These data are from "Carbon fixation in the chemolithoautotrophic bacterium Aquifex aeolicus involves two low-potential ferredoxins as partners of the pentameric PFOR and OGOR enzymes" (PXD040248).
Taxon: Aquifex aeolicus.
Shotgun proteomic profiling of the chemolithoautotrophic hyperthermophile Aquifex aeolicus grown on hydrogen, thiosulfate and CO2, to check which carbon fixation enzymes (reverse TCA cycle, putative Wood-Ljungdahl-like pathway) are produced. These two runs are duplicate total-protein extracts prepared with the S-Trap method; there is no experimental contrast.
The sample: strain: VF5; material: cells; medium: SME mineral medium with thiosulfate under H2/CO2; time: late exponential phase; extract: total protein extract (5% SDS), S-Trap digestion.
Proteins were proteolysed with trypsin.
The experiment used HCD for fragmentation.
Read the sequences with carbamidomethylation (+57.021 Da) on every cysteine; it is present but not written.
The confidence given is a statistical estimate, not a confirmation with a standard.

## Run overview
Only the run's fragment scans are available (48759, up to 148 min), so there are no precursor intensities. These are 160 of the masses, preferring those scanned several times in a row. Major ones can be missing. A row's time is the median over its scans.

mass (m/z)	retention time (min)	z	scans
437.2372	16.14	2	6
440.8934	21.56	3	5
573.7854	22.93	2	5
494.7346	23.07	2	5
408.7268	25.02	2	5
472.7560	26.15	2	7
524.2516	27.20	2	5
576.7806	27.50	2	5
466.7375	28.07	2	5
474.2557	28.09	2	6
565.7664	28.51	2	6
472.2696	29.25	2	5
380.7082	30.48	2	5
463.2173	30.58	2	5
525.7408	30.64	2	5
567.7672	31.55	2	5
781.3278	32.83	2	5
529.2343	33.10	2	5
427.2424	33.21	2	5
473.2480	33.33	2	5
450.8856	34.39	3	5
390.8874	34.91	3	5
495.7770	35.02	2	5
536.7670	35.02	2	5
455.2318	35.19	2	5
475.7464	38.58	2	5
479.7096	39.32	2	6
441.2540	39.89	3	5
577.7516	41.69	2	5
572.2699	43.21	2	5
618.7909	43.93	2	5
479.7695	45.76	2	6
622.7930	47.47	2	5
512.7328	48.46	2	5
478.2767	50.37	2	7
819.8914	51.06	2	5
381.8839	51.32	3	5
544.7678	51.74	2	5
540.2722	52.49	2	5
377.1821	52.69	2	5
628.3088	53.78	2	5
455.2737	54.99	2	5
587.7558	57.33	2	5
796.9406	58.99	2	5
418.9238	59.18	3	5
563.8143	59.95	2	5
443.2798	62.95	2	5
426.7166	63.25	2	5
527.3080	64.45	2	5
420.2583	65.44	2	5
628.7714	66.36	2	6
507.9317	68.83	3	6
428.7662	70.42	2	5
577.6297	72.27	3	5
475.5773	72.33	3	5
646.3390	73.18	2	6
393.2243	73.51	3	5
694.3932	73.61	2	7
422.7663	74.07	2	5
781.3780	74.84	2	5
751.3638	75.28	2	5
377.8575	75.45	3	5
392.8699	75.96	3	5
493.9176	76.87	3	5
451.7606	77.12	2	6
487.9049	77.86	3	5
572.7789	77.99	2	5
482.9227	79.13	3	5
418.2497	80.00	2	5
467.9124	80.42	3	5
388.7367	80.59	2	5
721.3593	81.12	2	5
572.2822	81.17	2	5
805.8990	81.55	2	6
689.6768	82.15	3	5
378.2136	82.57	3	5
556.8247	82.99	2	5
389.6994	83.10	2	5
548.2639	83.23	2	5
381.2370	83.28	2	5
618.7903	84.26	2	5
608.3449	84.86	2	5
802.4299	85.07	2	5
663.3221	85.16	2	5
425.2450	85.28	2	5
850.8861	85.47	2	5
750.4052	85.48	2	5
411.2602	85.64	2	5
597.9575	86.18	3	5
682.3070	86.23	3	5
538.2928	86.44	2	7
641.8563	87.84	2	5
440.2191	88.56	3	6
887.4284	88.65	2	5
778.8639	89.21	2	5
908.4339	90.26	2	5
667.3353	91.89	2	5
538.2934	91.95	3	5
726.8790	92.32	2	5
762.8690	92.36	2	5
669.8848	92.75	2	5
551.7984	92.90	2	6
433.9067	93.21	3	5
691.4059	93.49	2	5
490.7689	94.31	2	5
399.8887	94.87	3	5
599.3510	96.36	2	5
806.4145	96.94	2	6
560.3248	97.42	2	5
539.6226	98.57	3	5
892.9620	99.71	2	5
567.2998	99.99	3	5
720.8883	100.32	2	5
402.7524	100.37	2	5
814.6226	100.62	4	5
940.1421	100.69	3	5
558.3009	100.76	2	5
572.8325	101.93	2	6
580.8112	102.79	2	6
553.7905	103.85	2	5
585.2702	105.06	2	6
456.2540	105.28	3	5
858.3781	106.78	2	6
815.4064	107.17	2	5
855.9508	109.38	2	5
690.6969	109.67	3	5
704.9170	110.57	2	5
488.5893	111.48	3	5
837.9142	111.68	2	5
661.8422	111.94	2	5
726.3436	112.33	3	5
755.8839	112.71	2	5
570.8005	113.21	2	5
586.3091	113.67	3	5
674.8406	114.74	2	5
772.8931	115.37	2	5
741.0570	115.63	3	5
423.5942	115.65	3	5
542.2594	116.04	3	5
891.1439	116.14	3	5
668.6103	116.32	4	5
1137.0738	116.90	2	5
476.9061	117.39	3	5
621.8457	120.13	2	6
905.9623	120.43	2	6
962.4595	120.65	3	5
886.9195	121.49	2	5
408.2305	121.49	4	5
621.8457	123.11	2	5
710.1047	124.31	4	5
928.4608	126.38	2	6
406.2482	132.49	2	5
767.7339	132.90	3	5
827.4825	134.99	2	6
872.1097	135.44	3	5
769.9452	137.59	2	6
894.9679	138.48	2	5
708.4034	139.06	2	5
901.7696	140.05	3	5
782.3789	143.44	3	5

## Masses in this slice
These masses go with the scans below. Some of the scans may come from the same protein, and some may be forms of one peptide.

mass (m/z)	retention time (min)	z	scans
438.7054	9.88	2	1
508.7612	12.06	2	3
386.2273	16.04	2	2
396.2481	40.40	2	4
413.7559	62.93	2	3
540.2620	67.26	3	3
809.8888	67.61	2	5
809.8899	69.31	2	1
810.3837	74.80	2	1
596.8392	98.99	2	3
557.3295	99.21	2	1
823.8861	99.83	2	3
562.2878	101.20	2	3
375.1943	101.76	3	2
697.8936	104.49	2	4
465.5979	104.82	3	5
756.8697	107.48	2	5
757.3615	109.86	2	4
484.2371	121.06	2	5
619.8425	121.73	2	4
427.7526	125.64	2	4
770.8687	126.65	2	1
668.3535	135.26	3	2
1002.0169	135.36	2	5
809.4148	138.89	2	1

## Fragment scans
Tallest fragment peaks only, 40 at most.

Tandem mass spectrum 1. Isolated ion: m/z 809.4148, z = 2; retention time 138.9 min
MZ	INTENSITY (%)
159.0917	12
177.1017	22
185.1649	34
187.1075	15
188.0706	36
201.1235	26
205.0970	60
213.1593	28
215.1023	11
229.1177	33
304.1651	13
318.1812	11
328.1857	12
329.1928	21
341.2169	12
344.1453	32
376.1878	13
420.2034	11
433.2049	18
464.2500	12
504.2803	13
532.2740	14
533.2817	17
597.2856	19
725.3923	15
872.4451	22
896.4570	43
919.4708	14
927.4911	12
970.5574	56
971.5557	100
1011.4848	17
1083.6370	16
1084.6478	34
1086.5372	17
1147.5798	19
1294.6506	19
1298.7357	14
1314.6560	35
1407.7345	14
Call: VEDVFKPGDLVDVW
How sure: leaning, 70%
Annotated peaks: 205.0970: y(1), 1314.6560: b(12), 229.1177: b(2), 344.1453: b(3), 201.1235: a(2), 872.4451: b(8), 597.2856: PGDLVD internal, 304.1651: y(2), 159.0917: imm W, 328.1857: DLV internal

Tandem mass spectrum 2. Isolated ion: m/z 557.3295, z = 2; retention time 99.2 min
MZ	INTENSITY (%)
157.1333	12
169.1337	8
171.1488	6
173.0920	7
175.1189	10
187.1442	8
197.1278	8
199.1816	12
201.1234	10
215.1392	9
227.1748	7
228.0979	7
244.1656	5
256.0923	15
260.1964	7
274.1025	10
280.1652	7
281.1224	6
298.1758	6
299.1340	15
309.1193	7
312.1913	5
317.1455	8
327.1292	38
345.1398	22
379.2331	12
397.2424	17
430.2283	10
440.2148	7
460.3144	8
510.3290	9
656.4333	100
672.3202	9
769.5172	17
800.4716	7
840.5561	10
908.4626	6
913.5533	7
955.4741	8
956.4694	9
Call: DGTAIPVTVIK
How sure: confident, 99%
Annotated peaks: 656.4333: y(6), 327.1292: b(4)-H2O, 345.1398: b(4), 769.5172: y(7), 397.2424: PVTV internal, 256.0923: b(3)-H2O, 201.1234: VT internal, 840.5561: y(8), 274.1025: b(3), 510.3290: PVTVI internal, 169.1337: PV-CO internal, 197.1278: PV internal, 460.3144: y(4), 317.1455: a(4), 173.0920: TA internal, 440.2148: b(5)-H2O, 260.1964: y(2), 280.1652: PVT-H2O internal, 298.1758: PVT internal

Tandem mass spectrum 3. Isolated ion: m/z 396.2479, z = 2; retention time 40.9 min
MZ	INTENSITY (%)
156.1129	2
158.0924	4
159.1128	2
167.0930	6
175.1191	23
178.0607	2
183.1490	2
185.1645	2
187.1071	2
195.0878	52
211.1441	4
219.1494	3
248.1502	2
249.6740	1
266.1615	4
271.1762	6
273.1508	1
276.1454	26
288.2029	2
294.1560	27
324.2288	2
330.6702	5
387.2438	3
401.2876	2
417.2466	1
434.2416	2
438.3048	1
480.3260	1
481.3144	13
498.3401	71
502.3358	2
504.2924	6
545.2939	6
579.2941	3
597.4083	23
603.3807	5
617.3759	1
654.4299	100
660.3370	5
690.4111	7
Call: HGVPLLR
How sure: confident, 99%
Annotated peaks: 654.4299: y(6), 498.3401: y(4), 195.0878: b(2), 294.1560: b(3), 276.1454: b(3)-H2O, 175.1191: y(1), 597.4083: y(5), 481.3144: y(4)-NH3, 504.2924: b(5), 271.1762: y(2)-NH3, 167.0930: a(2), 211.1441: PL internal, 266.1615: a(3), 158.0924: y(1)-NH3, 387.2438: parent-H2O++, 288.2029: y(2), 401.2876: y(3), 324.2288: PLL internal, 183.1490: PL-CO internal, 480.3260: y(4)-H2O, 249.6740: y(4)++, 617.3759: b(6)

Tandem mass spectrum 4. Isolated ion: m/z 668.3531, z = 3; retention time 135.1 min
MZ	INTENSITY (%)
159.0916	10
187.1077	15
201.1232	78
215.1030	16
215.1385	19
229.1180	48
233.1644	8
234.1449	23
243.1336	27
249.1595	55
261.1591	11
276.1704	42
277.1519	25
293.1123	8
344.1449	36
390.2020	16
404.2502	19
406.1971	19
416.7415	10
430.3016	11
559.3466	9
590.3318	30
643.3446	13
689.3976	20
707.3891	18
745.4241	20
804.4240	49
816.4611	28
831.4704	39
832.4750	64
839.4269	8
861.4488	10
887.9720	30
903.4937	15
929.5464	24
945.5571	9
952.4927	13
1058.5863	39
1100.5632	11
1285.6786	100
Call: VEDVFKPGDLVDVWGISK
How sure: confident, 99%
Annotated peaks: 1285.6786: y(12), 201.1232: a(2), 804.4240: y(7), 229.1180: b(2), 276.1704: FK internal, 344.1449: b(3), 887.9720: y(16)++, 590.3318: y(5), 234.1449: y(2), 689.3976: y(6), 404.2502: y(4), 707.3891: y(13)++, 215.1030: DV internal, 187.1077: DV-CO internal, 903.4937: y(8), 643.3446: y(12)++, 952.4927: y(17)++, 1100.5632: b(10), 159.0916: imm W

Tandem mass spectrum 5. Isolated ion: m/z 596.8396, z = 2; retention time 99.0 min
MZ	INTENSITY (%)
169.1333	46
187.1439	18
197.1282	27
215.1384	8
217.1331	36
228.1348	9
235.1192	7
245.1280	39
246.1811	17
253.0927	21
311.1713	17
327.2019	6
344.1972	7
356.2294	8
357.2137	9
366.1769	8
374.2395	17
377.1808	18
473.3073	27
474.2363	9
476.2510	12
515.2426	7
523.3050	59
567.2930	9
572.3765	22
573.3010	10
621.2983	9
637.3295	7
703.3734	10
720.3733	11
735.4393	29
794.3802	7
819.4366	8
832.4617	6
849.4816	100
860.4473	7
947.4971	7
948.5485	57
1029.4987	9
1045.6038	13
Call: FPVNYVVQVK
How sure: confident, 99%
Annotated peaks: 849.4816: y(7), 523.3050: y(9)++, 948.5485: y(8), 169.1333: PV-CO internal, 245.1280: b(2), 217.1331: a(2), 735.4393: y(6), 473.3073: y(4), 197.1282: PV internal, 572.3765: y(5), 377.1808: VNY internal, 311.1713: PVN internal, 246.1811: y(2), 374.2395: y(3), 1045.6038: y(9), 476.2510: VNYV internal, 720.3733: b(6), 573.3010: PVNYV internal, 474.2363: PVNY internal, 357.2137: y(3)-NH3, 228.1348: VQ internal, 621.2983: b(5), 356.2294: y(3)-H2O, 819.4366: b(7), 344.1972: b(3), 947.4971: b(8), 832.4617: y(7)-NH3, 327.2019: VVQ internal

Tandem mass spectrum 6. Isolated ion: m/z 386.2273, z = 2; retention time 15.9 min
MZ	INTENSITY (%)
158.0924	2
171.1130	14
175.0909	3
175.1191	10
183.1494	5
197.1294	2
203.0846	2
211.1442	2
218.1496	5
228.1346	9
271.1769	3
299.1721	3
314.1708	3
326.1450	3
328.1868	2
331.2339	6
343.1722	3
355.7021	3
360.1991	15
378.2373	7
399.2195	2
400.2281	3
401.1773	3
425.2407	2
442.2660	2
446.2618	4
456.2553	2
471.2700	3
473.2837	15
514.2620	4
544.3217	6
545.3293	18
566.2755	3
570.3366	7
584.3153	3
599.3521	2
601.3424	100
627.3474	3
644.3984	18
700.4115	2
Call: AVGAIGQR
How sure: confident, 99%
Annotated peaks: 601.3424: y(6), 360.1991: y(3), 473.2837: y(4), 171.1130: b(2), 175.1191: y(1), 228.1346: b(3), 544.3217: y(5), 343.1722: y(3)-NH3, 584.3153: y(6)-NH3, 299.1721: b(4), 271.1769: a(4), 158.0924: y(1)-NH3, 456.2553: y(4)-NH3, 700.4115: y(7)
Looks chimeric with: KVVDLAK (2+), giving 218.1496: y(2), 331.2339: y(3), 442.2660: b(4), 446.2618: y(4), 545.3293: y(5), 644.3984: y(6)

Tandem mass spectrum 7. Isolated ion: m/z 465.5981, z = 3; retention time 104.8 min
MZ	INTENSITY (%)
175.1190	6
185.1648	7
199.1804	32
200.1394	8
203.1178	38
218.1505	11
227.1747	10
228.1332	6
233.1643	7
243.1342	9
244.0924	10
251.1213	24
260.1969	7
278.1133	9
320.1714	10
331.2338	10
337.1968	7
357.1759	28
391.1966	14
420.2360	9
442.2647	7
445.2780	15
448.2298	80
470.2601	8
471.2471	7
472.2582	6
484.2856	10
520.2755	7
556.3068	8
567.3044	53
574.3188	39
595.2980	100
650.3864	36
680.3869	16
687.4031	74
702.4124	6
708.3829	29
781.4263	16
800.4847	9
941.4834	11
Call: RYQFIIENLAK
How sure: confident, 99%
Annotated peaks: 595.2980: b(4), 448.2298: b(3), 687.4031: y(6), 567.3044: a(4), 574.3188: y(5), 199.1804: II-CO internal, 708.3829: b(5), 357.1759: IEN internal, 680.3869: a(5), 445.2780: y(4), 218.1505: y(2), 227.1747: II internal, 331.2338: y(3), 320.1714: b(2), 244.0924: EN internal, 800.4847: y(7), 243.1342: IE internal, 420.2360: a(3), 200.1394: y(2)-H2O, 470.2601: IIEN internal, 556.3068: y(5)-H2O, 228.1332: NL internal

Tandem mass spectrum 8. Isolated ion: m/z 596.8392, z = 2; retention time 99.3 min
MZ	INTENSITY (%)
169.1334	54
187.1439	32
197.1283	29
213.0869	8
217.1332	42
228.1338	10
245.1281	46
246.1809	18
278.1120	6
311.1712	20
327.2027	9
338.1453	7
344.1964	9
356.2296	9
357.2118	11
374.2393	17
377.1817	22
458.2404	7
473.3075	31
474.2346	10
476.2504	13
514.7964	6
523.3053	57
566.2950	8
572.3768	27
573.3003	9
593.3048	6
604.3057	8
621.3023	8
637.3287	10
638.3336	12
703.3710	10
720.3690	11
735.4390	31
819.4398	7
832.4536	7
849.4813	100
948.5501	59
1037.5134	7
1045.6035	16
The same precursor as scan 5 and at about the same time. The peaks in common include scan 5's y(3), y(4), y(5), y(6), y(7), y(8), y(9) and y(9)++.
Call: FPVNYVVQVK
How sure: confident, 99%
Annotated peaks: 849.4813: y(7), 948.5501: y(8), 523.3053: y(9)++, 169.1334: PV-CO internal, 245.1281: b(2), 217.1332: a(2), 473.3075: y(4), 735.4390: y(6), 197.1283: PV internal, 572.3768: y(5), 377.1817: VNY internal, 311.1712: PVN internal, 246.1809: y(2), 374.2393: y(3), 1045.6035: y(9), 476.2504: VNYV internal, 357.2118: y(3)-NH3, 720.3690: b(6), 474.2346: PVNY internal, 228.1338: VQ internal, 573.3003: PVNYV internal, 344.1964: b(3), 327.2027: VVQ internal, 356.2296: y(3)-H2O, 621.3023: b(5), 458.2404: b(4), 819.4398: b(7), 832.4536: y(7)-NH3, 593.3048: a(5), 278.1120: NY internal, 514.7964: y(9)-NH3++

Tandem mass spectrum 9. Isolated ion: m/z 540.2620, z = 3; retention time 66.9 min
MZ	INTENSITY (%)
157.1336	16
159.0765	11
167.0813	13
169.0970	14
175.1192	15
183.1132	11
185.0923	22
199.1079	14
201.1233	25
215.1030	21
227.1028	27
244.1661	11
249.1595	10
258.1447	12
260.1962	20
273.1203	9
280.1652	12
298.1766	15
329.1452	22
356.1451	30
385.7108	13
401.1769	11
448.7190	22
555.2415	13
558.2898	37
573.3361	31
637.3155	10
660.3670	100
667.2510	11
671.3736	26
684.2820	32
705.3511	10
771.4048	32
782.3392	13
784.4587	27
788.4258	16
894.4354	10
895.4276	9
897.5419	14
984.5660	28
Call: VDNPEEFQSGQQLK
How sure: confident, 99%
Annotated peaks: 660.3670: y(6), 771.4048: y(7)-NH3, 684.2820: b(6), 573.3361: y(5), 356.1451: PEE internal, 227.1028: PE internal, 329.1452: b(3), 215.1030: b(2), 260.1962: y(2), 788.4258: y(7), 199.1079: PE-CO internal, 385.7108: y(7)-H2O++, 555.2415: b(5), 667.2510: b(6)-NH3, 401.1769: QSGQ internal, 273.1203: QSG internal

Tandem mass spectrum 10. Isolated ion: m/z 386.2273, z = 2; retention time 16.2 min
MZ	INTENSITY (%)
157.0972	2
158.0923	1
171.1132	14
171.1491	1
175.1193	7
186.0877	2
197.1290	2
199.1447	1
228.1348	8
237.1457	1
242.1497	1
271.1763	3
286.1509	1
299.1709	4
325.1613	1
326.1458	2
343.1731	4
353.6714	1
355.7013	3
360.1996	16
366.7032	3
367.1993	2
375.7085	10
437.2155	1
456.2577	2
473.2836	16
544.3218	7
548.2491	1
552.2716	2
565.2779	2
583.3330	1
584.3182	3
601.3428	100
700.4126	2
Same precursor as scan 6 and at about the same time. Shared peaks include that scan's b(3), b(4), y(1), y(3), y(4), y(5), y(6) and y(7).
Call: AVGAIGQR
How sure: confident, 99%
Annotated peaks: 601.3428: y(6), 360.1996: y(3), 473.2836: y(4), 171.1132: b(2), 228.1348: b(3), 175.1193: y(1), 544.3218: y(5), 343.1731: y(3)-NH3, 299.1709: b(4), 271.1763: a(4), 584.3182: y(6)-NH3, 456.2577: y(4)-NH3, 700.4126: y(7), 157.0972: VG internal, 186.0877: GQ internal, 242.1497: GAI internal, 286.1509: y(2)-NH3, 158.0923: y(1)-NH3, 237.1457: y(4)++

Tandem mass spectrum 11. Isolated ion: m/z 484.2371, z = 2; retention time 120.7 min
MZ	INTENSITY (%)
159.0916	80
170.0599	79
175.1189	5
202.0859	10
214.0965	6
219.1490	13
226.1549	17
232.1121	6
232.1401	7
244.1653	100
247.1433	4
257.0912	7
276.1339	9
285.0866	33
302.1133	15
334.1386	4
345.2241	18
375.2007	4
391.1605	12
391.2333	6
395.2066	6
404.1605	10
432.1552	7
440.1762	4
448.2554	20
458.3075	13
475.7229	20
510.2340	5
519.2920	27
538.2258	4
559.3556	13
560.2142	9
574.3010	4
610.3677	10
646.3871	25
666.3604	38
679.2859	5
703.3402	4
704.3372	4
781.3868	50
Call: WDFAGFPK
How sure: confident, 99%
Annotated peaks: 244.1653: y(2), 159.0916: imm W, 781.3868: y(7), 666.3604: y(6), 519.2920: y(5), 448.2554: y(4), 475.7229: parent-NH3++, 226.1549: y(2)-H2O, 302.1133: b(2), 391.1605: DFAG internal, 276.1339: FAG internal, 391.2333: y(3), 334.1386: DFA internal
Looks chimeric with: FVQAGAEVSTLLGR (3+), giving 175.1189: y(1), 232.1401: y(2), 247.1433: b(2), 345.2241: y(3), 375.2007: b(3), 458.3075: y(4), 559.3556: y(5), 574.3010: b(6), 646.3871: y(6), 703.3402: b(7)

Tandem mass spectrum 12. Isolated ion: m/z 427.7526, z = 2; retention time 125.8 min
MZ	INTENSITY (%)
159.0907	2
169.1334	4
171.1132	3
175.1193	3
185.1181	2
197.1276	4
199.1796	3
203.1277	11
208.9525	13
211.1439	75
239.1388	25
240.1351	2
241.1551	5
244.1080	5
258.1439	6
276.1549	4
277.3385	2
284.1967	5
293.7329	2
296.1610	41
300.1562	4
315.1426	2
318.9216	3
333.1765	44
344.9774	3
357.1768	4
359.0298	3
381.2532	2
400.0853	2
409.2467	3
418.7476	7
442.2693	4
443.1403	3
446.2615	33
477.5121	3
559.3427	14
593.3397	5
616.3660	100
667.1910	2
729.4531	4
Call: (+27.99)-PLGLIGEK
How sure: fairly confident, 90%
Annotated peaks: 616.3660: y(6), 211.1439: a(2), 333.1765: y(3), 296.1610: b(3), 446.2615: y(4), 239.1388: b(2), 559.3427: y(5), 418.7476: parent-H2O++, 258.1439: y(2)-H2O, 284.1967: LGL internal, 276.1549: y(2), 729.4531: y(7), 300.1562: IGE internal, 171.1132: LG internal, 409.2467: b(4)

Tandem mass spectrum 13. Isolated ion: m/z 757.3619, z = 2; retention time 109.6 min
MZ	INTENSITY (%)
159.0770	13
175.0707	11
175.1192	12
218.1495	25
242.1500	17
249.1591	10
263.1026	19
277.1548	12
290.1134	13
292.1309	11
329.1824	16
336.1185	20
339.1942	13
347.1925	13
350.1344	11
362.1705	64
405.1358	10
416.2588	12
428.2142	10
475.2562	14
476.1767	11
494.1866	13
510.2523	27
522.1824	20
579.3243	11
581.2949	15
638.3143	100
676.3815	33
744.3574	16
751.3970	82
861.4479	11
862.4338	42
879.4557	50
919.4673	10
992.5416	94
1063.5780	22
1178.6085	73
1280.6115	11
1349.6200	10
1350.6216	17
Call: DGYN(+0.98)ALQIGAYEAK
How sure: confident, 99%
Annotated peaks: 638.3143: y(6), 992.5416: y(9), 751.3970: y(7), 1178.6085: y(11), 879.4557: y(8), 862.4338: y(8)-NH3, 510.2523: y(4), 218.1495: y(2), 1063.5780: y(10), 336.1185: b(3), 522.1824: b(5), 242.1500: LQ internal, 329.1824: y(3)-H2O, 581.2949: y(5), 494.1866: a(5), 347.1925: y(3), 292.1309: GAY internal, 350.1344: YN(+0.98)A internal, 861.4479: y(8)-H2O, 428.2142: N(+0.98)ALQ internal

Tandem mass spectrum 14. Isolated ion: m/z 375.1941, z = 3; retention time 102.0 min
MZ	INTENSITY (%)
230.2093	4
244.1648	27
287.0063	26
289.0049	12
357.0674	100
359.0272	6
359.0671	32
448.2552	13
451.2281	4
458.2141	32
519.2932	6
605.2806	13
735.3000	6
Compared with scan 11, this peptide measures about 156.10 Da heavier. Shared peaks include that scan's y(2), y(4) and y(5). Moved by the same mass: scan 11's b(2) to 458.2141 (b(3) here).
Call: RWDFAGFPK
How sure: confident, 99%
Annotated peaks: 458.2141: b(3), 244.1648: y(2), 605.2806: b(4), 448.2552: y(4), 519.2932: y(5)

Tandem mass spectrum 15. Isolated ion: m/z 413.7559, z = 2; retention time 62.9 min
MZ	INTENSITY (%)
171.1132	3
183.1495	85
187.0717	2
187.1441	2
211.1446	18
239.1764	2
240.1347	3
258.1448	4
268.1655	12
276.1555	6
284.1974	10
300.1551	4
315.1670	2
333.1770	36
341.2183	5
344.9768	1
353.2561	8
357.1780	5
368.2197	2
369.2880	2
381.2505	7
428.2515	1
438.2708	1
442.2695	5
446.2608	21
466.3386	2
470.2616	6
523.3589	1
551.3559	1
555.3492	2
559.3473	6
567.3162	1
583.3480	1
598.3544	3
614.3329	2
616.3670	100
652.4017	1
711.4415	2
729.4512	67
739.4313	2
Relative to scan 12, this peptide measures about 27.99 Da lighter. The peaks in common include scan 12's y(2), y(3), y(4), y(5), y(6) and y(7). Shifted by that mass: scan 12's b(2) to 211.1446, b(3) to 268.1655, b(4) to 381.2505.
Call: PLGLIGEK
How sure: confident, 99%
Annotated peaks: 616.3670: y(6), 183.1495: a(2), 729.4512: y(7), 333.1770: y(3), 446.2608: y(4), 211.1446: b(2), 268.1655: b(3), 284.1974: LGL internal, 353.2561: a(4), 381.2505: b(4), 276.1555: y(2), 559.3473: y(5), 341.2183: GLIG internal, 258.1448: y(2)-H2O, 300.1551: IGE internal, 598.3544: y(6)-H2O, 171.1132: LG internal, 315.1670: y(3)-H2O, 187.0717: GE internal, 711.4415: y(7)-H2O, 551.3559: b(6), 428.2515: y(4)-H2O, 523.3589: a(6)

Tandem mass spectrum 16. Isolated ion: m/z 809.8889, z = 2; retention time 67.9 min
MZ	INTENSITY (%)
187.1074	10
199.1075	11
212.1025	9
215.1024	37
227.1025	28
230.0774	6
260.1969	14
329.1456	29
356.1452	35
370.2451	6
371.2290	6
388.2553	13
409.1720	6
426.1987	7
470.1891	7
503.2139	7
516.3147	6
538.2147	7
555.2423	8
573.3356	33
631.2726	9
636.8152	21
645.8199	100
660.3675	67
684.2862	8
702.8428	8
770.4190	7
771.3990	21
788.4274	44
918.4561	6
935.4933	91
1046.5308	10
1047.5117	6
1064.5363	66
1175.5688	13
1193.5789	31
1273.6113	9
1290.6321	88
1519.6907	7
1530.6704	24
The same neutral mass as scan 9, at another charge. The peaks in common include scan 9's b(2), b(3), b(5), b(6), y(2), y(5), y(6) and y(7).
Call: VDNPEEFQSGQQLK
How sure: confident, 99%
Annotated peaks: 645.8199: y(11)++, 935.4933: y(8), 1290.6321: y(11), 660.3675: y(6), 1064.5363: y(9), 788.4274: y(7), 215.1024: b(2), 356.1452: PEE internal, 573.3356: y(5), 1193.5789: y(10), 329.1456: b(3), 227.1025: PE internal, 771.3990: y(7)-NH3, 636.8152: y(11)-H2O++, 260.1969: y(2), 388.2553: y(3), 1175.5688: y(10)-H2O, 199.1075: PE-CO internal, 1046.5308: y(9)-H2O, 187.1074: a(2), 212.1025: NP internal, 631.2726: PEEFQ internal, 1273.6113: y(11)-NH3, 684.2862: b(6), 702.8428: y(12)++, 555.2423: b(5), 470.1891: NPEE internal, 770.4190: y(7)-H2O, 538.2147: b(5)-NH3, 503.2139: PEEF internal, 1519.6907: y(13), 426.1987: b(4), 230.0774: DN internal, 1047.5117: y(9)-NH3, 371.2290: y(3)-NH3, 409.1720: b(4)-NH3, 370.2451: y(3)-H2O, 516.3147: y(4)

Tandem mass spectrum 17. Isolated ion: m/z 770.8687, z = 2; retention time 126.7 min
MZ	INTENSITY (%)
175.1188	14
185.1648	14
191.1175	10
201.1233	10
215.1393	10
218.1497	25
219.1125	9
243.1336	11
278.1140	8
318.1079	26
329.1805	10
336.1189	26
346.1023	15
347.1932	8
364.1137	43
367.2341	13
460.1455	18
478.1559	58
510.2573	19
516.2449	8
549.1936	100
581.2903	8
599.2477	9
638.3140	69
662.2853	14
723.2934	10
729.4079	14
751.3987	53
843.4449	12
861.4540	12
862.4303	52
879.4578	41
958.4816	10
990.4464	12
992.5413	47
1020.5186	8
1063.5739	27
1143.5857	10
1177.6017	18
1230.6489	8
Compared with scan 13, the neutral mass is about 27.01 Da heavier. Shared peaks include that scan's y(3), y(4), y(5), y(6), y(7), y(8), y(9) and y(10). Shifted by that mass: scan 13's b(5) to 549.1936.
Call: (+27.99)-DGYNALQIGAYEAK
How sure: fairly confident, 85%
Annotated peaks: 549.1936: b(5), 638.3140: y(6), 478.1559: b(4), 751.3987: y(7), 862.4303: y(8)-NH3, 992.5413: y(9), 364.1137: b(3), 879.4578: y(8), 1063.5739: y(10), 336.1189: a(3), 218.1497: y(2), 510.2573: y(4), 460.1455: b(4)-H2O, 346.1023: b(3)-H2O, 861.4540: y(8)-H2O, 201.1233: y(2)-NH3, 329.1805: y(3)-H2O, 278.1140: YN internal, 581.2903: y(5), 347.1932: y(3)

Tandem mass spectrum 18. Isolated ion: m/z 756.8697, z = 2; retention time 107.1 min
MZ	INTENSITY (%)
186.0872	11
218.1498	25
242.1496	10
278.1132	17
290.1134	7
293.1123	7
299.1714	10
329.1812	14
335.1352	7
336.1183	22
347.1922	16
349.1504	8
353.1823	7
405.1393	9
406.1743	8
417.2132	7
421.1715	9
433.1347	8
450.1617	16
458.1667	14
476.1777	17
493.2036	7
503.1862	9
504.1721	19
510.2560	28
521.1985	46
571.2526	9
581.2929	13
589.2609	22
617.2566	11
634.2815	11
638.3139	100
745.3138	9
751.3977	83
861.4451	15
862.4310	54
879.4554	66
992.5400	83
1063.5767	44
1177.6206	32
Against scan 13, this peptide measures about 0.98 Da lighter. Recurring here: scan 13's y(3), y(4), y(5), y(6), y(7), y(8), y(9) and y(10). Moved by the same mass: scan 13's b(5) to 521.1985, y(11) to 1177.6206.
Call: DGYNALQIGAYEAK
How sure: confident, 99%
Annotated peaks: 638.3139: y(6), 992.5400: y(9), 751.3977: y(7), 879.4554: y(8), 862.4310: y(8)-NH3, 521.1985: b(5), 1063.5767: y(10), 1177.6206: y(11), 510.2560: y(4), 218.1498: y(2), 336.1183: b(3), 504.1721: b(5)-NH3, 278.1132: YN internal, 450.1617: b(4), 347.1922: y(3), 861.4451: y(8)-H2O, 329.1812: y(3)-H2O, 581.2929: y(5), 186.0872: NA internal, 617.2566: b(6)-NH3, 634.2815: b(6), 299.1714: NAL internal, 242.1496: LQ internal, 745.3138: b(7)-NH3, 421.1715: GAYE internal, 503.1862: b(5)-H2O, 433.1347: b(4)-NH3, 349.1504: YNA internal, 406.1743: GYNA internal, 493.2036: a(5), 293.1123: YE internal, 335.1352: GYN internal

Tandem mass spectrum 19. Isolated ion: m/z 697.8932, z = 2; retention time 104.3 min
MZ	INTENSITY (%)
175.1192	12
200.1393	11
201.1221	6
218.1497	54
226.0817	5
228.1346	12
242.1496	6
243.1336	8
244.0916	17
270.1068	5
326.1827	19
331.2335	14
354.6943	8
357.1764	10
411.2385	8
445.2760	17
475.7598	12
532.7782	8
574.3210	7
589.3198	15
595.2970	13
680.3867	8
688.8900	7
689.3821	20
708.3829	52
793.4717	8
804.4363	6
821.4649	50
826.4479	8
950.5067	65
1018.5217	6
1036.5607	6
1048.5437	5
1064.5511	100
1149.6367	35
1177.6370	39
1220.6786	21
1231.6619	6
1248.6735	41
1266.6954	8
Same neutral mass as scan 7, at another charge and at about the same time. Recurring here: scan 7's b(4), b(5), y(2), y(3), y(4) and y(5).
Call: RYQFIIENLAK
How sure: confident, 99%
Annotated peaks: 1064.5511: b(8), 950.5067: b(7), 218.1497: y(2), 708.3829: b(5), 821.4649: b(6), 1248.6735: b(10), 1177.6370: b(9), 1149.6367: a(9), 1220.6786: y(10)-H2O, 689.3821: parent-NH3++, 445.2760: y(4), 244.0916: EN internal, 589.3198: b(9)++, 331.2335: y(3), 595.2970: b(4), 475.7598: b(7)++, 228.1346: NL internal, 200.1393: y(2)-H2O, 357.1764: IEN internal, 411.2385: b(6)++, 680.3867: a(5), 793.4717: a(6), 532.7782: b(8)++, 243.1336: IE internal, 354.6943: b(5)++, 574.3210: y(5), 688.8900: parent-H2O++, 1036.5607: a(8), 804.4363: b(6)-NH3, 201.1221: y(2)-NH3, 226.0817: EN-H2O internal

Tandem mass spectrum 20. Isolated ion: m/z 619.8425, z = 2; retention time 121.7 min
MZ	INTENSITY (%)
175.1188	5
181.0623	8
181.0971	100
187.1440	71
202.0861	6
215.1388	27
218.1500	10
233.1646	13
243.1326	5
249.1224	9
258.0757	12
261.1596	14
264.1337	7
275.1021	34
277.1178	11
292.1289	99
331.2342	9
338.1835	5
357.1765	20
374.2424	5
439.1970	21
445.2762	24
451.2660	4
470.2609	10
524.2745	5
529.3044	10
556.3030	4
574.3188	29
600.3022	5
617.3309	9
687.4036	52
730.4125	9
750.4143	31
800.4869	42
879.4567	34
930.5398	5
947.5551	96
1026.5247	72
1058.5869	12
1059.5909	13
Relative to scan 19, this peptide measures about 156.10 Da lighter. Shared peaks include that scan's y(2), y(3), y(4) and y(5). Moved by the same mass: that scan's b(4) to 439.1970 (b(3) here).
Call: YQFIIENLAK
How sure: confident, 99%
Annotated peaks: 292.1289: b(2), 947.5551: y(8), 687.4036: y(6), 800.4869: y(7), 275.1021: b(2)-NH3, 574.3188: y(5), 445.2762: y(4), 439.1970: b(3), 357.1765: IEN internal, 261.1596: FI internal, 233.1646: FI-CO internal, 1059.5909: y(9)-NH3 13C, 1058.5869: y(9)-NH3, 470.2609: IIEN internal, 529.3044: y(9)-H2O++, 218.1500: y(2), 331.2342: y(3), 264.1337: a(2), 374.2424: FII internal, 243.1326: IE internal, 556.3030: y(5)-H2O
Looks chimeric with: TLFEEGLIYR (2+), giving 175.1188: y(1), 215.1388: b(2), 338.1835: y(2), 451.2660: y(3), 750.4143: y(6), 879.4567: y(7), 1026.5247: y(8)

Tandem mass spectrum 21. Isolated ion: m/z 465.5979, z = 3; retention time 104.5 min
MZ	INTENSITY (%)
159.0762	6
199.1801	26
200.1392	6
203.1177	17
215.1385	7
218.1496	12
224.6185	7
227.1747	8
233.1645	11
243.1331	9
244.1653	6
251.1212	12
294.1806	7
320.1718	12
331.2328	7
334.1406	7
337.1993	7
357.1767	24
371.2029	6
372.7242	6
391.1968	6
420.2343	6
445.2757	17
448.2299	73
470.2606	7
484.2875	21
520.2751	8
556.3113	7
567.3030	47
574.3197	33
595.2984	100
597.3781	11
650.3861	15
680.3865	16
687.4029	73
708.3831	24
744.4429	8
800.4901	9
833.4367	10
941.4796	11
Same neutral mass as scan 19, at another charge and at about the same time. The peaks in common include that scan's b(4), b(5), y(2), y(3), y(4) and y(5).
Call: RYQFIIENLAK
How sure: confident, 99%
Annotated peaks: 595.2984: b(4), 687.4029: y(6), 448.2299: b(3), 567.3030: a(4), 574.3197: y(5), 199.1801: II-CO internal, 357.1767: IEN internal, 708.3831: b(5), 445.2757: y(4), 680.3865: a(5), 218.1496: y(2), 320.1718: b(2), 243.1331: IE internal, 800.4901: y(7), 227.1747: II internal, 556.3113: y(5)-H2O, 224.6185: b(3)++, 331.2328: y(3), 470.2606: IIEN internal, 215.1385: IE-CO internal, 420.2343: a(3), 200.1392: y(2)-H2O

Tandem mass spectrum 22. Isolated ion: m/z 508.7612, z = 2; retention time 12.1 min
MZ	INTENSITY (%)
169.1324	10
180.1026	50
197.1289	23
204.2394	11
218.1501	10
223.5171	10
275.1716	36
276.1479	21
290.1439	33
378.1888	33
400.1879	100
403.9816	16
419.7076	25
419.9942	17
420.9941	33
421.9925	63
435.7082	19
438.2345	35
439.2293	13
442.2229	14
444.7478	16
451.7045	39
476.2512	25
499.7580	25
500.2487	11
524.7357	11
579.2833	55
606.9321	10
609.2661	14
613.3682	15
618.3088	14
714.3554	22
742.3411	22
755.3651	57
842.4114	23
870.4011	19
Call: RMPGHYGAK
How sure: fairly confident, 90%
Annotated peaks: 400.1879: b(7)++, 579.2833: b(5), 275.1716: y(3), 438.2345: y(4), 290.1439: b(5)++, 499.7580: parent-H2O++, 842.4114: a(8), 714.3554: a(6), 742.3411: b(6), 870.4011: b(8), 435.7082: b(8)++, 442.2229: b(4), 500.2487: parent-NH3++, 218.1501: y(2)

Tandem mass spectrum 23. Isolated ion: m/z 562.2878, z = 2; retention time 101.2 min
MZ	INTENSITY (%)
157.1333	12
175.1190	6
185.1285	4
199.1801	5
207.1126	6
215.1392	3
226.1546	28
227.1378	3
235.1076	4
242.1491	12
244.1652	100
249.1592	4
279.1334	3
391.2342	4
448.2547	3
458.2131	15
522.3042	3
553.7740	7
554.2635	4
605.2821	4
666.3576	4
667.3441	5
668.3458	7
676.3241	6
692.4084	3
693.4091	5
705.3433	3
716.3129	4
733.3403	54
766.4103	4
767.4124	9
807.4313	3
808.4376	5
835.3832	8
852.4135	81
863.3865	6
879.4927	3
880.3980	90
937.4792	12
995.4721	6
Same neutral mass as scan 14, at another charge. The peaks in common include that scan's b(3), b(4), y(2) and y(4).
Call: RWDFAGFPK
How sure: confident, 99%
Annotated peaks: 244.1652: y(2), 733.3403: b(6), 226.1546: y(2)-H2O, 458.2131: b(3), 553.7740: parent-NH3++, 863.3865: b(7)-NH3, 676.3241: b(5), 605.2821: b(4), 716.3129: b(6)-NH3, 666.3576: y(6), 391.2342: y(3), 705.3433: a(6), 448.2547: y(4), 227.1378: y(2)-NH3

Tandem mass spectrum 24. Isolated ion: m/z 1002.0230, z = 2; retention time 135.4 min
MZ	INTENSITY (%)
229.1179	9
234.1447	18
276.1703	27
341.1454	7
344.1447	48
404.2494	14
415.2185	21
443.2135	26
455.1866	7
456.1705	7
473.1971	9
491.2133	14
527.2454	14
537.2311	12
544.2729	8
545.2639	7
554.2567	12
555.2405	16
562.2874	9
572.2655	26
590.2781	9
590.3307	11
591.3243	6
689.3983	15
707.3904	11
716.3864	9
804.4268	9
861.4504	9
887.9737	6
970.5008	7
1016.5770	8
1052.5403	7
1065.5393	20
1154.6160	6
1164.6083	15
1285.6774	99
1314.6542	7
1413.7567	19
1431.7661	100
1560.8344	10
Same neutral mass as scan 4, in a different charge state and at about the same time. Shared peaks include scan 4's y(2), y(4), y(5), y(6), y(7), y(12), y(13)++ and y(16)++.
Call: VEDVFKPGDLVDVWGISK
How sure: confident, 99%
Annotated peaks: 1285.6774: y(12), 344.1447: b(3), 276.1703: FK internal, 572.2655: b(5)-H2O, 443.2135: b(4), 415.2185: a(4), 234.1447: y(2), 689.3983: y(6), 404.2494: y(4), 491.2133: EDVF internal, 707.3904: y(13)++, 590.3307: y(5), 1560.8344: y(14), 229.1179: b(2), 804.4268: y(7), 562.2874: a(5), 590.2781: b(5), 1016.5770: y(9), 1314.6542: b(12), 887.9737: y(16)++
Looks chimeric with: AGTENVPGIVGFGAAAELAMK (2+), giving 473.1971: b(5), 861.4504: y(9), 1065.5393: y(11), 1164.6083: y(12), 1431.7661: y(15)

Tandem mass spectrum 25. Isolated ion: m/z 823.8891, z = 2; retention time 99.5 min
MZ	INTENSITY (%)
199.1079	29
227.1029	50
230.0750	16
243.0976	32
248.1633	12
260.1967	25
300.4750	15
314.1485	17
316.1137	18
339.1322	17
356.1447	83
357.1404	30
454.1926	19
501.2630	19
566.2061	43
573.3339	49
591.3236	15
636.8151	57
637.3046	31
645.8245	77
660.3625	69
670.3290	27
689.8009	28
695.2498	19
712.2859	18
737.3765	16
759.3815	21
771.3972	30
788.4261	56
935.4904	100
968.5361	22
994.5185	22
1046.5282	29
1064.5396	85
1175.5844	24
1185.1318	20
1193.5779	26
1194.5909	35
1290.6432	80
Compared with scan 9, this peptide measures about 28.00 Da heavier. The peaks in common include that scan's y(2), y(5), y(6) and y(7). Shifted by that mass: scan 9's b(2) to 243.0976, b(3) to 357.1404, b(6) to 712.2859.
Call: (+27.99)-VDNPEEFQSGQQLK
How sure: fairly confident, 85%
Annotated peaks: 935.4904: y(8), 1064.5396: y(9), 356.1447: PEE internal, 1290.6432: y(11), 645.8245: y(11)++, 660.3625: y(6), 636.8151: y(11)-H2O++, 788.4261: y(7), 227.1029: PE internal, 573.3339: y(5), 566.2061: b(5)-NH3, 1194.5909: y(10) 13C, 243.0976: b(2), 637.3046: y(11)-NH3++, 357.1404: b(3), 771.3972: y(7)-NH3, 1046.5282: y(9)-H2O, 199.1079: PE-CO internal, 1193.5779: y(10), 260.1967: y(2), 1175.5844: y(10)-H2O, 454.1926: b(4), 695.2498: b(6)-NH3, 712.2859: b(6), 339.1322: b(3)-H2O, 314.1485: GQQ internal, 230.0750: DN internal

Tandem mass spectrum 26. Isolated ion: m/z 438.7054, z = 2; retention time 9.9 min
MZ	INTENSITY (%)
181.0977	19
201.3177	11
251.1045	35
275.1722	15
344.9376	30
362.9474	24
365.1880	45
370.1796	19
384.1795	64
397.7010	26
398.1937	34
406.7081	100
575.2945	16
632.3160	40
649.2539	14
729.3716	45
Call: M(+15.99)PGHYGAK
How sure: confident, 99%
Annotated peaks: 406.7081: parent-CH4SO++, 365.1880: y(7)++, 729.3716: y(7), 632.3160: y(6), 181.0977: b(2)-CH4SO, 575.2945: y(5), 275.1722: y(3)

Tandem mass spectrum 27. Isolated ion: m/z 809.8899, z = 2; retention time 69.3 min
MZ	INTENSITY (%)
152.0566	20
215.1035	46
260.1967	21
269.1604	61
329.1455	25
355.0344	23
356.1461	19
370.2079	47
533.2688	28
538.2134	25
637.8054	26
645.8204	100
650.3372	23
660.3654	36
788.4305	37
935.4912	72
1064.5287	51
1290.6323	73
The same neutral mass as scan 9, in a different charge state, but 2 min later. Recurring here: that scan's b(2), b(3), y(2), y(6) and y(7).
Call: VDNPEEFQSGQQLK
How sure: confident, 99%
Annotated peaks: 645.8204: y(11)++, 1290.6323: y(11), 935.4912: y(8), 1064.5287: y(9), 370.2079: QQL internal, 215.1035: b(2), 788.4305: y(7), 660.3654: y(6), 329.1455: b(3), 538.2134: b(5)-NH3, 260.1967: y(2), 356.1461: PEE internal

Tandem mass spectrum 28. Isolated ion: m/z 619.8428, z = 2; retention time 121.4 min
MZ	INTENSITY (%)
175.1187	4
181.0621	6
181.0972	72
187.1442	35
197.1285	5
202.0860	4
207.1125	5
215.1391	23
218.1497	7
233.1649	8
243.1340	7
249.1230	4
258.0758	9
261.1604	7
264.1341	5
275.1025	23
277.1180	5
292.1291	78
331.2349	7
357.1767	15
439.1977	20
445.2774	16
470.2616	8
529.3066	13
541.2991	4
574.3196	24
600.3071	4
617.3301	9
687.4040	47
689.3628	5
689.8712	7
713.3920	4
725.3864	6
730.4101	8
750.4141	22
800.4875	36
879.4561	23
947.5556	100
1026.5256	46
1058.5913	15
The same precursor as scan 20 and at about the same time. The peaks in common include scan 20's b(3), y(2), y(3), y(4), y(5), y(6), y(7) and y(8).
Call: YQFIIENLAK
How sure: confident, 99%
Annotated peaks: 947.5556: y(8), 292.1291: b(2), 687.4040: y(6), 800.4875: y(7), 574.3196: y(5), 215.1391: IE-CO internal, 275.1025: b(2)-NH3, 439.1977: b(3), 445.2774: y(4), 1058.5913: y(9)-NH3, 357.1767: IEN internal, 529.3066: y(9)-H2O++, 470.2616: IIEN internal, 233.1649: FI-CO internal, 331.2349: y(3), 218.1497: y(2), 243.1340: IE internal, 261.1604: FI internal, 264.1341: a(2)

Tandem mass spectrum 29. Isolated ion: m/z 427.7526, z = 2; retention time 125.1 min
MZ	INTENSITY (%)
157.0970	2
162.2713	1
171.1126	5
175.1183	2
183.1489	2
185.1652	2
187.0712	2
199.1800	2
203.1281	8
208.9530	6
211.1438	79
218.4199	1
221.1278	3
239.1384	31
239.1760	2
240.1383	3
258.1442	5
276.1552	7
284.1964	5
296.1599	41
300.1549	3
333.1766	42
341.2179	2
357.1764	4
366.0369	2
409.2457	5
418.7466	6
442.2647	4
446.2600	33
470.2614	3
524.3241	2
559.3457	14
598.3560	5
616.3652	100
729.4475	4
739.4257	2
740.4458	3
Same precursor as scan 12. Shared peaks include that scan's b(3), b(4), y(2), y(3), y(4), y(5), y(6) and y(7).
Call: (+27.99)-PLGLIGEK
How sure: fairly confident, 90%
Annotated peaks: 616.3652: y(6), 211.1438: a(2), 333.1766: y(3), 296.1599: b(3), 446.2600: y(4), 239.1384: b(2), 559.3457: y(5), 276.1552: y(2), 418.7466: parent-H2O++, 258.1442: y(2)-H2O, 409.2457: b(4), 171.1126: LG internal, 284.1964: LGL internal, 598.3560: y(6)-H2O, 729.4475: y(7), 300.1549: IGE internal, 221.1278: b(2)-H2O, 341.2179: GLIG internal, 187.0712: GE internal

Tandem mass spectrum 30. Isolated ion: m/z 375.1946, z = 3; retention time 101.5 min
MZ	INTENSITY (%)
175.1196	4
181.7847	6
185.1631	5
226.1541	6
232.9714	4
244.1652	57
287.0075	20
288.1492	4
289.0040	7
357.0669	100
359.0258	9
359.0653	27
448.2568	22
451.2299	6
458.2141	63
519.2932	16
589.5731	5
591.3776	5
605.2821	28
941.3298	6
Same neutral mass as scan 23, at another charge and at about the same time. Shared peaks include that scan's b(3), b(4), y(2) and y(4).
Call: RWDFAGFPK
How sure: confident, 99%
Annotated peaks: 458.2141: b(3), 244.1652: y(2), 605.2821: b(4), 448.2568: y(4), 519.2932: y(5), 226.1541: y(2)-H2O

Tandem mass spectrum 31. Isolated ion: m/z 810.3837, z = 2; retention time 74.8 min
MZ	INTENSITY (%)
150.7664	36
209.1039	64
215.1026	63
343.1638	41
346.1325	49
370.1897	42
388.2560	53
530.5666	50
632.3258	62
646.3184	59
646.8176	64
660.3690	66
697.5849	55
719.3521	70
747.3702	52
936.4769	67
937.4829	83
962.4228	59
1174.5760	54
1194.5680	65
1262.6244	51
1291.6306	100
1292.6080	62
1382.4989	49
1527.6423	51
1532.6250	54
Against scan 27, the neutral mass is about 0.99 Da heavier. Recurring here: scan 27's b(2) and y(6). Moved by the same mass, divided by the ion's charge: scan 27's y(8) to 936.4769, y(11) to 1291.6306, y(11)++ to 646.3184.
Call: VDNPEEFQ(+0.98)SGQQLK
How sure: fairly confident, 85%
Annotated peaks: 1291.6306: y(11), 936.4769: y(8), 660.3690: y(6), 1194.5680: y(10), 646.8176: y(11)++ 13C, 215.1026: b(2), 646.3184: y(11)++, 388.2560: y(3)

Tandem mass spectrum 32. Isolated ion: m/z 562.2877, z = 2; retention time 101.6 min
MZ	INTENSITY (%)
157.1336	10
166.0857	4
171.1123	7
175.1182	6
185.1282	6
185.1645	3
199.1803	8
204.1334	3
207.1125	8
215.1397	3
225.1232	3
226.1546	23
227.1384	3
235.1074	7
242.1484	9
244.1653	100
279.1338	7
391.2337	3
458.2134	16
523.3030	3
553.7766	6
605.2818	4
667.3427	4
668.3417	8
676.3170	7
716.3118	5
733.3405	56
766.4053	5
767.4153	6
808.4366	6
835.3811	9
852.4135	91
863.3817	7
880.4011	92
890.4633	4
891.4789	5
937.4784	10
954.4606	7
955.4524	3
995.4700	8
Same precursor as scan 23 and at about the same time. Shared peaks include scan 23's b(3), b(4), b(5), b(6), y(2) and y(3).
Call: RWDFAGFPK
How sure: confident, 99%
Annotated peaks: 244.1653: y(2), 880.4011: b(7), 852.4135: a(7), 733.3405: b(6), 226.1546: y(2)-H2O, 458.2134: b(3), 676.3170: b(5), 863.3817: b(7)-NH3, 553.7766: parent-NH3++, 716.3118: b(6)-NH3, 605.2818: b(4), 227.1384: y(2)-NH3, 391.2337: y(3)

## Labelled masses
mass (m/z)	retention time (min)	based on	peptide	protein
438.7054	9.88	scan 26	M(+15.99)PGHYGAK	rplC
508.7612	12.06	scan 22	RMPGHYGAK	rplC
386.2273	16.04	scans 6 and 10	AVGAIGQR	rplC
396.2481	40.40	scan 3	HGVPLLR	rplC
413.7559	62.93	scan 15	PLGLIGEK	rplC
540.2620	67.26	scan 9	VDNPEEFQSGQQLK	rplC
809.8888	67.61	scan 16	VDNPEEFQSGQQLK	rplC
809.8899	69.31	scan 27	VDNPEEFQSGQQLK	rplC
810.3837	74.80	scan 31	VDNPEEFQ(+0.98)SGQQLK	rplC
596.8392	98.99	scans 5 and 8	FPVNYVVQVK	rplC
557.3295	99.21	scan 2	DGTAIPVTVIK	rplC
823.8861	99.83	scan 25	(+27.99)-VDNPEEFQSGQQLK	rplC
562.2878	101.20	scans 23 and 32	RWDFAGFPK	rplC
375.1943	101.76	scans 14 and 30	RWDFAGFPK	rplC
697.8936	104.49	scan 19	RYQFIIENLAK	rplC
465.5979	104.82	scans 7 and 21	RYQFIIENLAK	rplC
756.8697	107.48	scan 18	DGYNALQIGAYEAK	rplC
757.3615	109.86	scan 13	DGYN(+0.98)ALQIGAYEAK	rplC
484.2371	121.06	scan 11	WDFAGFPK	rplC
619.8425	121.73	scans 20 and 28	YQFIIENLAK	rplC
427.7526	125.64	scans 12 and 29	(+27.99)-PLGLIGEK	rplC
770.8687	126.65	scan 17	(+27.99)-DGYNALQIGAYEAK	rplC
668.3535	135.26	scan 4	VEDVFKPGDLVDVWGISK	rplC
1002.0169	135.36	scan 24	VEDVFKPGDLVDVWGISK	rplC
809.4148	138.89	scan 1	VEDVFKPGDLVDVW (uncertain)	rplC, if the peptide is right

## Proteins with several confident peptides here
- Scans 2, 3, 4, 5, 6, 7, 8, 9, 10, 11, 12, 13, 14, 15, 16, 17, 18, 19, 20, 21, 22, 23, 24, 25, 26, 27, 28, 29, 30, 31 and 32: 14 peptides of Large ribosomal subunit protein uL3 (rplC, O66431). These scans cover residues 2-9, 19-39, 45-58, 73-79, 86-117, 127-135, 144-151, 162-170 and 222-232 of its 241 residues. Scan 1 may belong here too.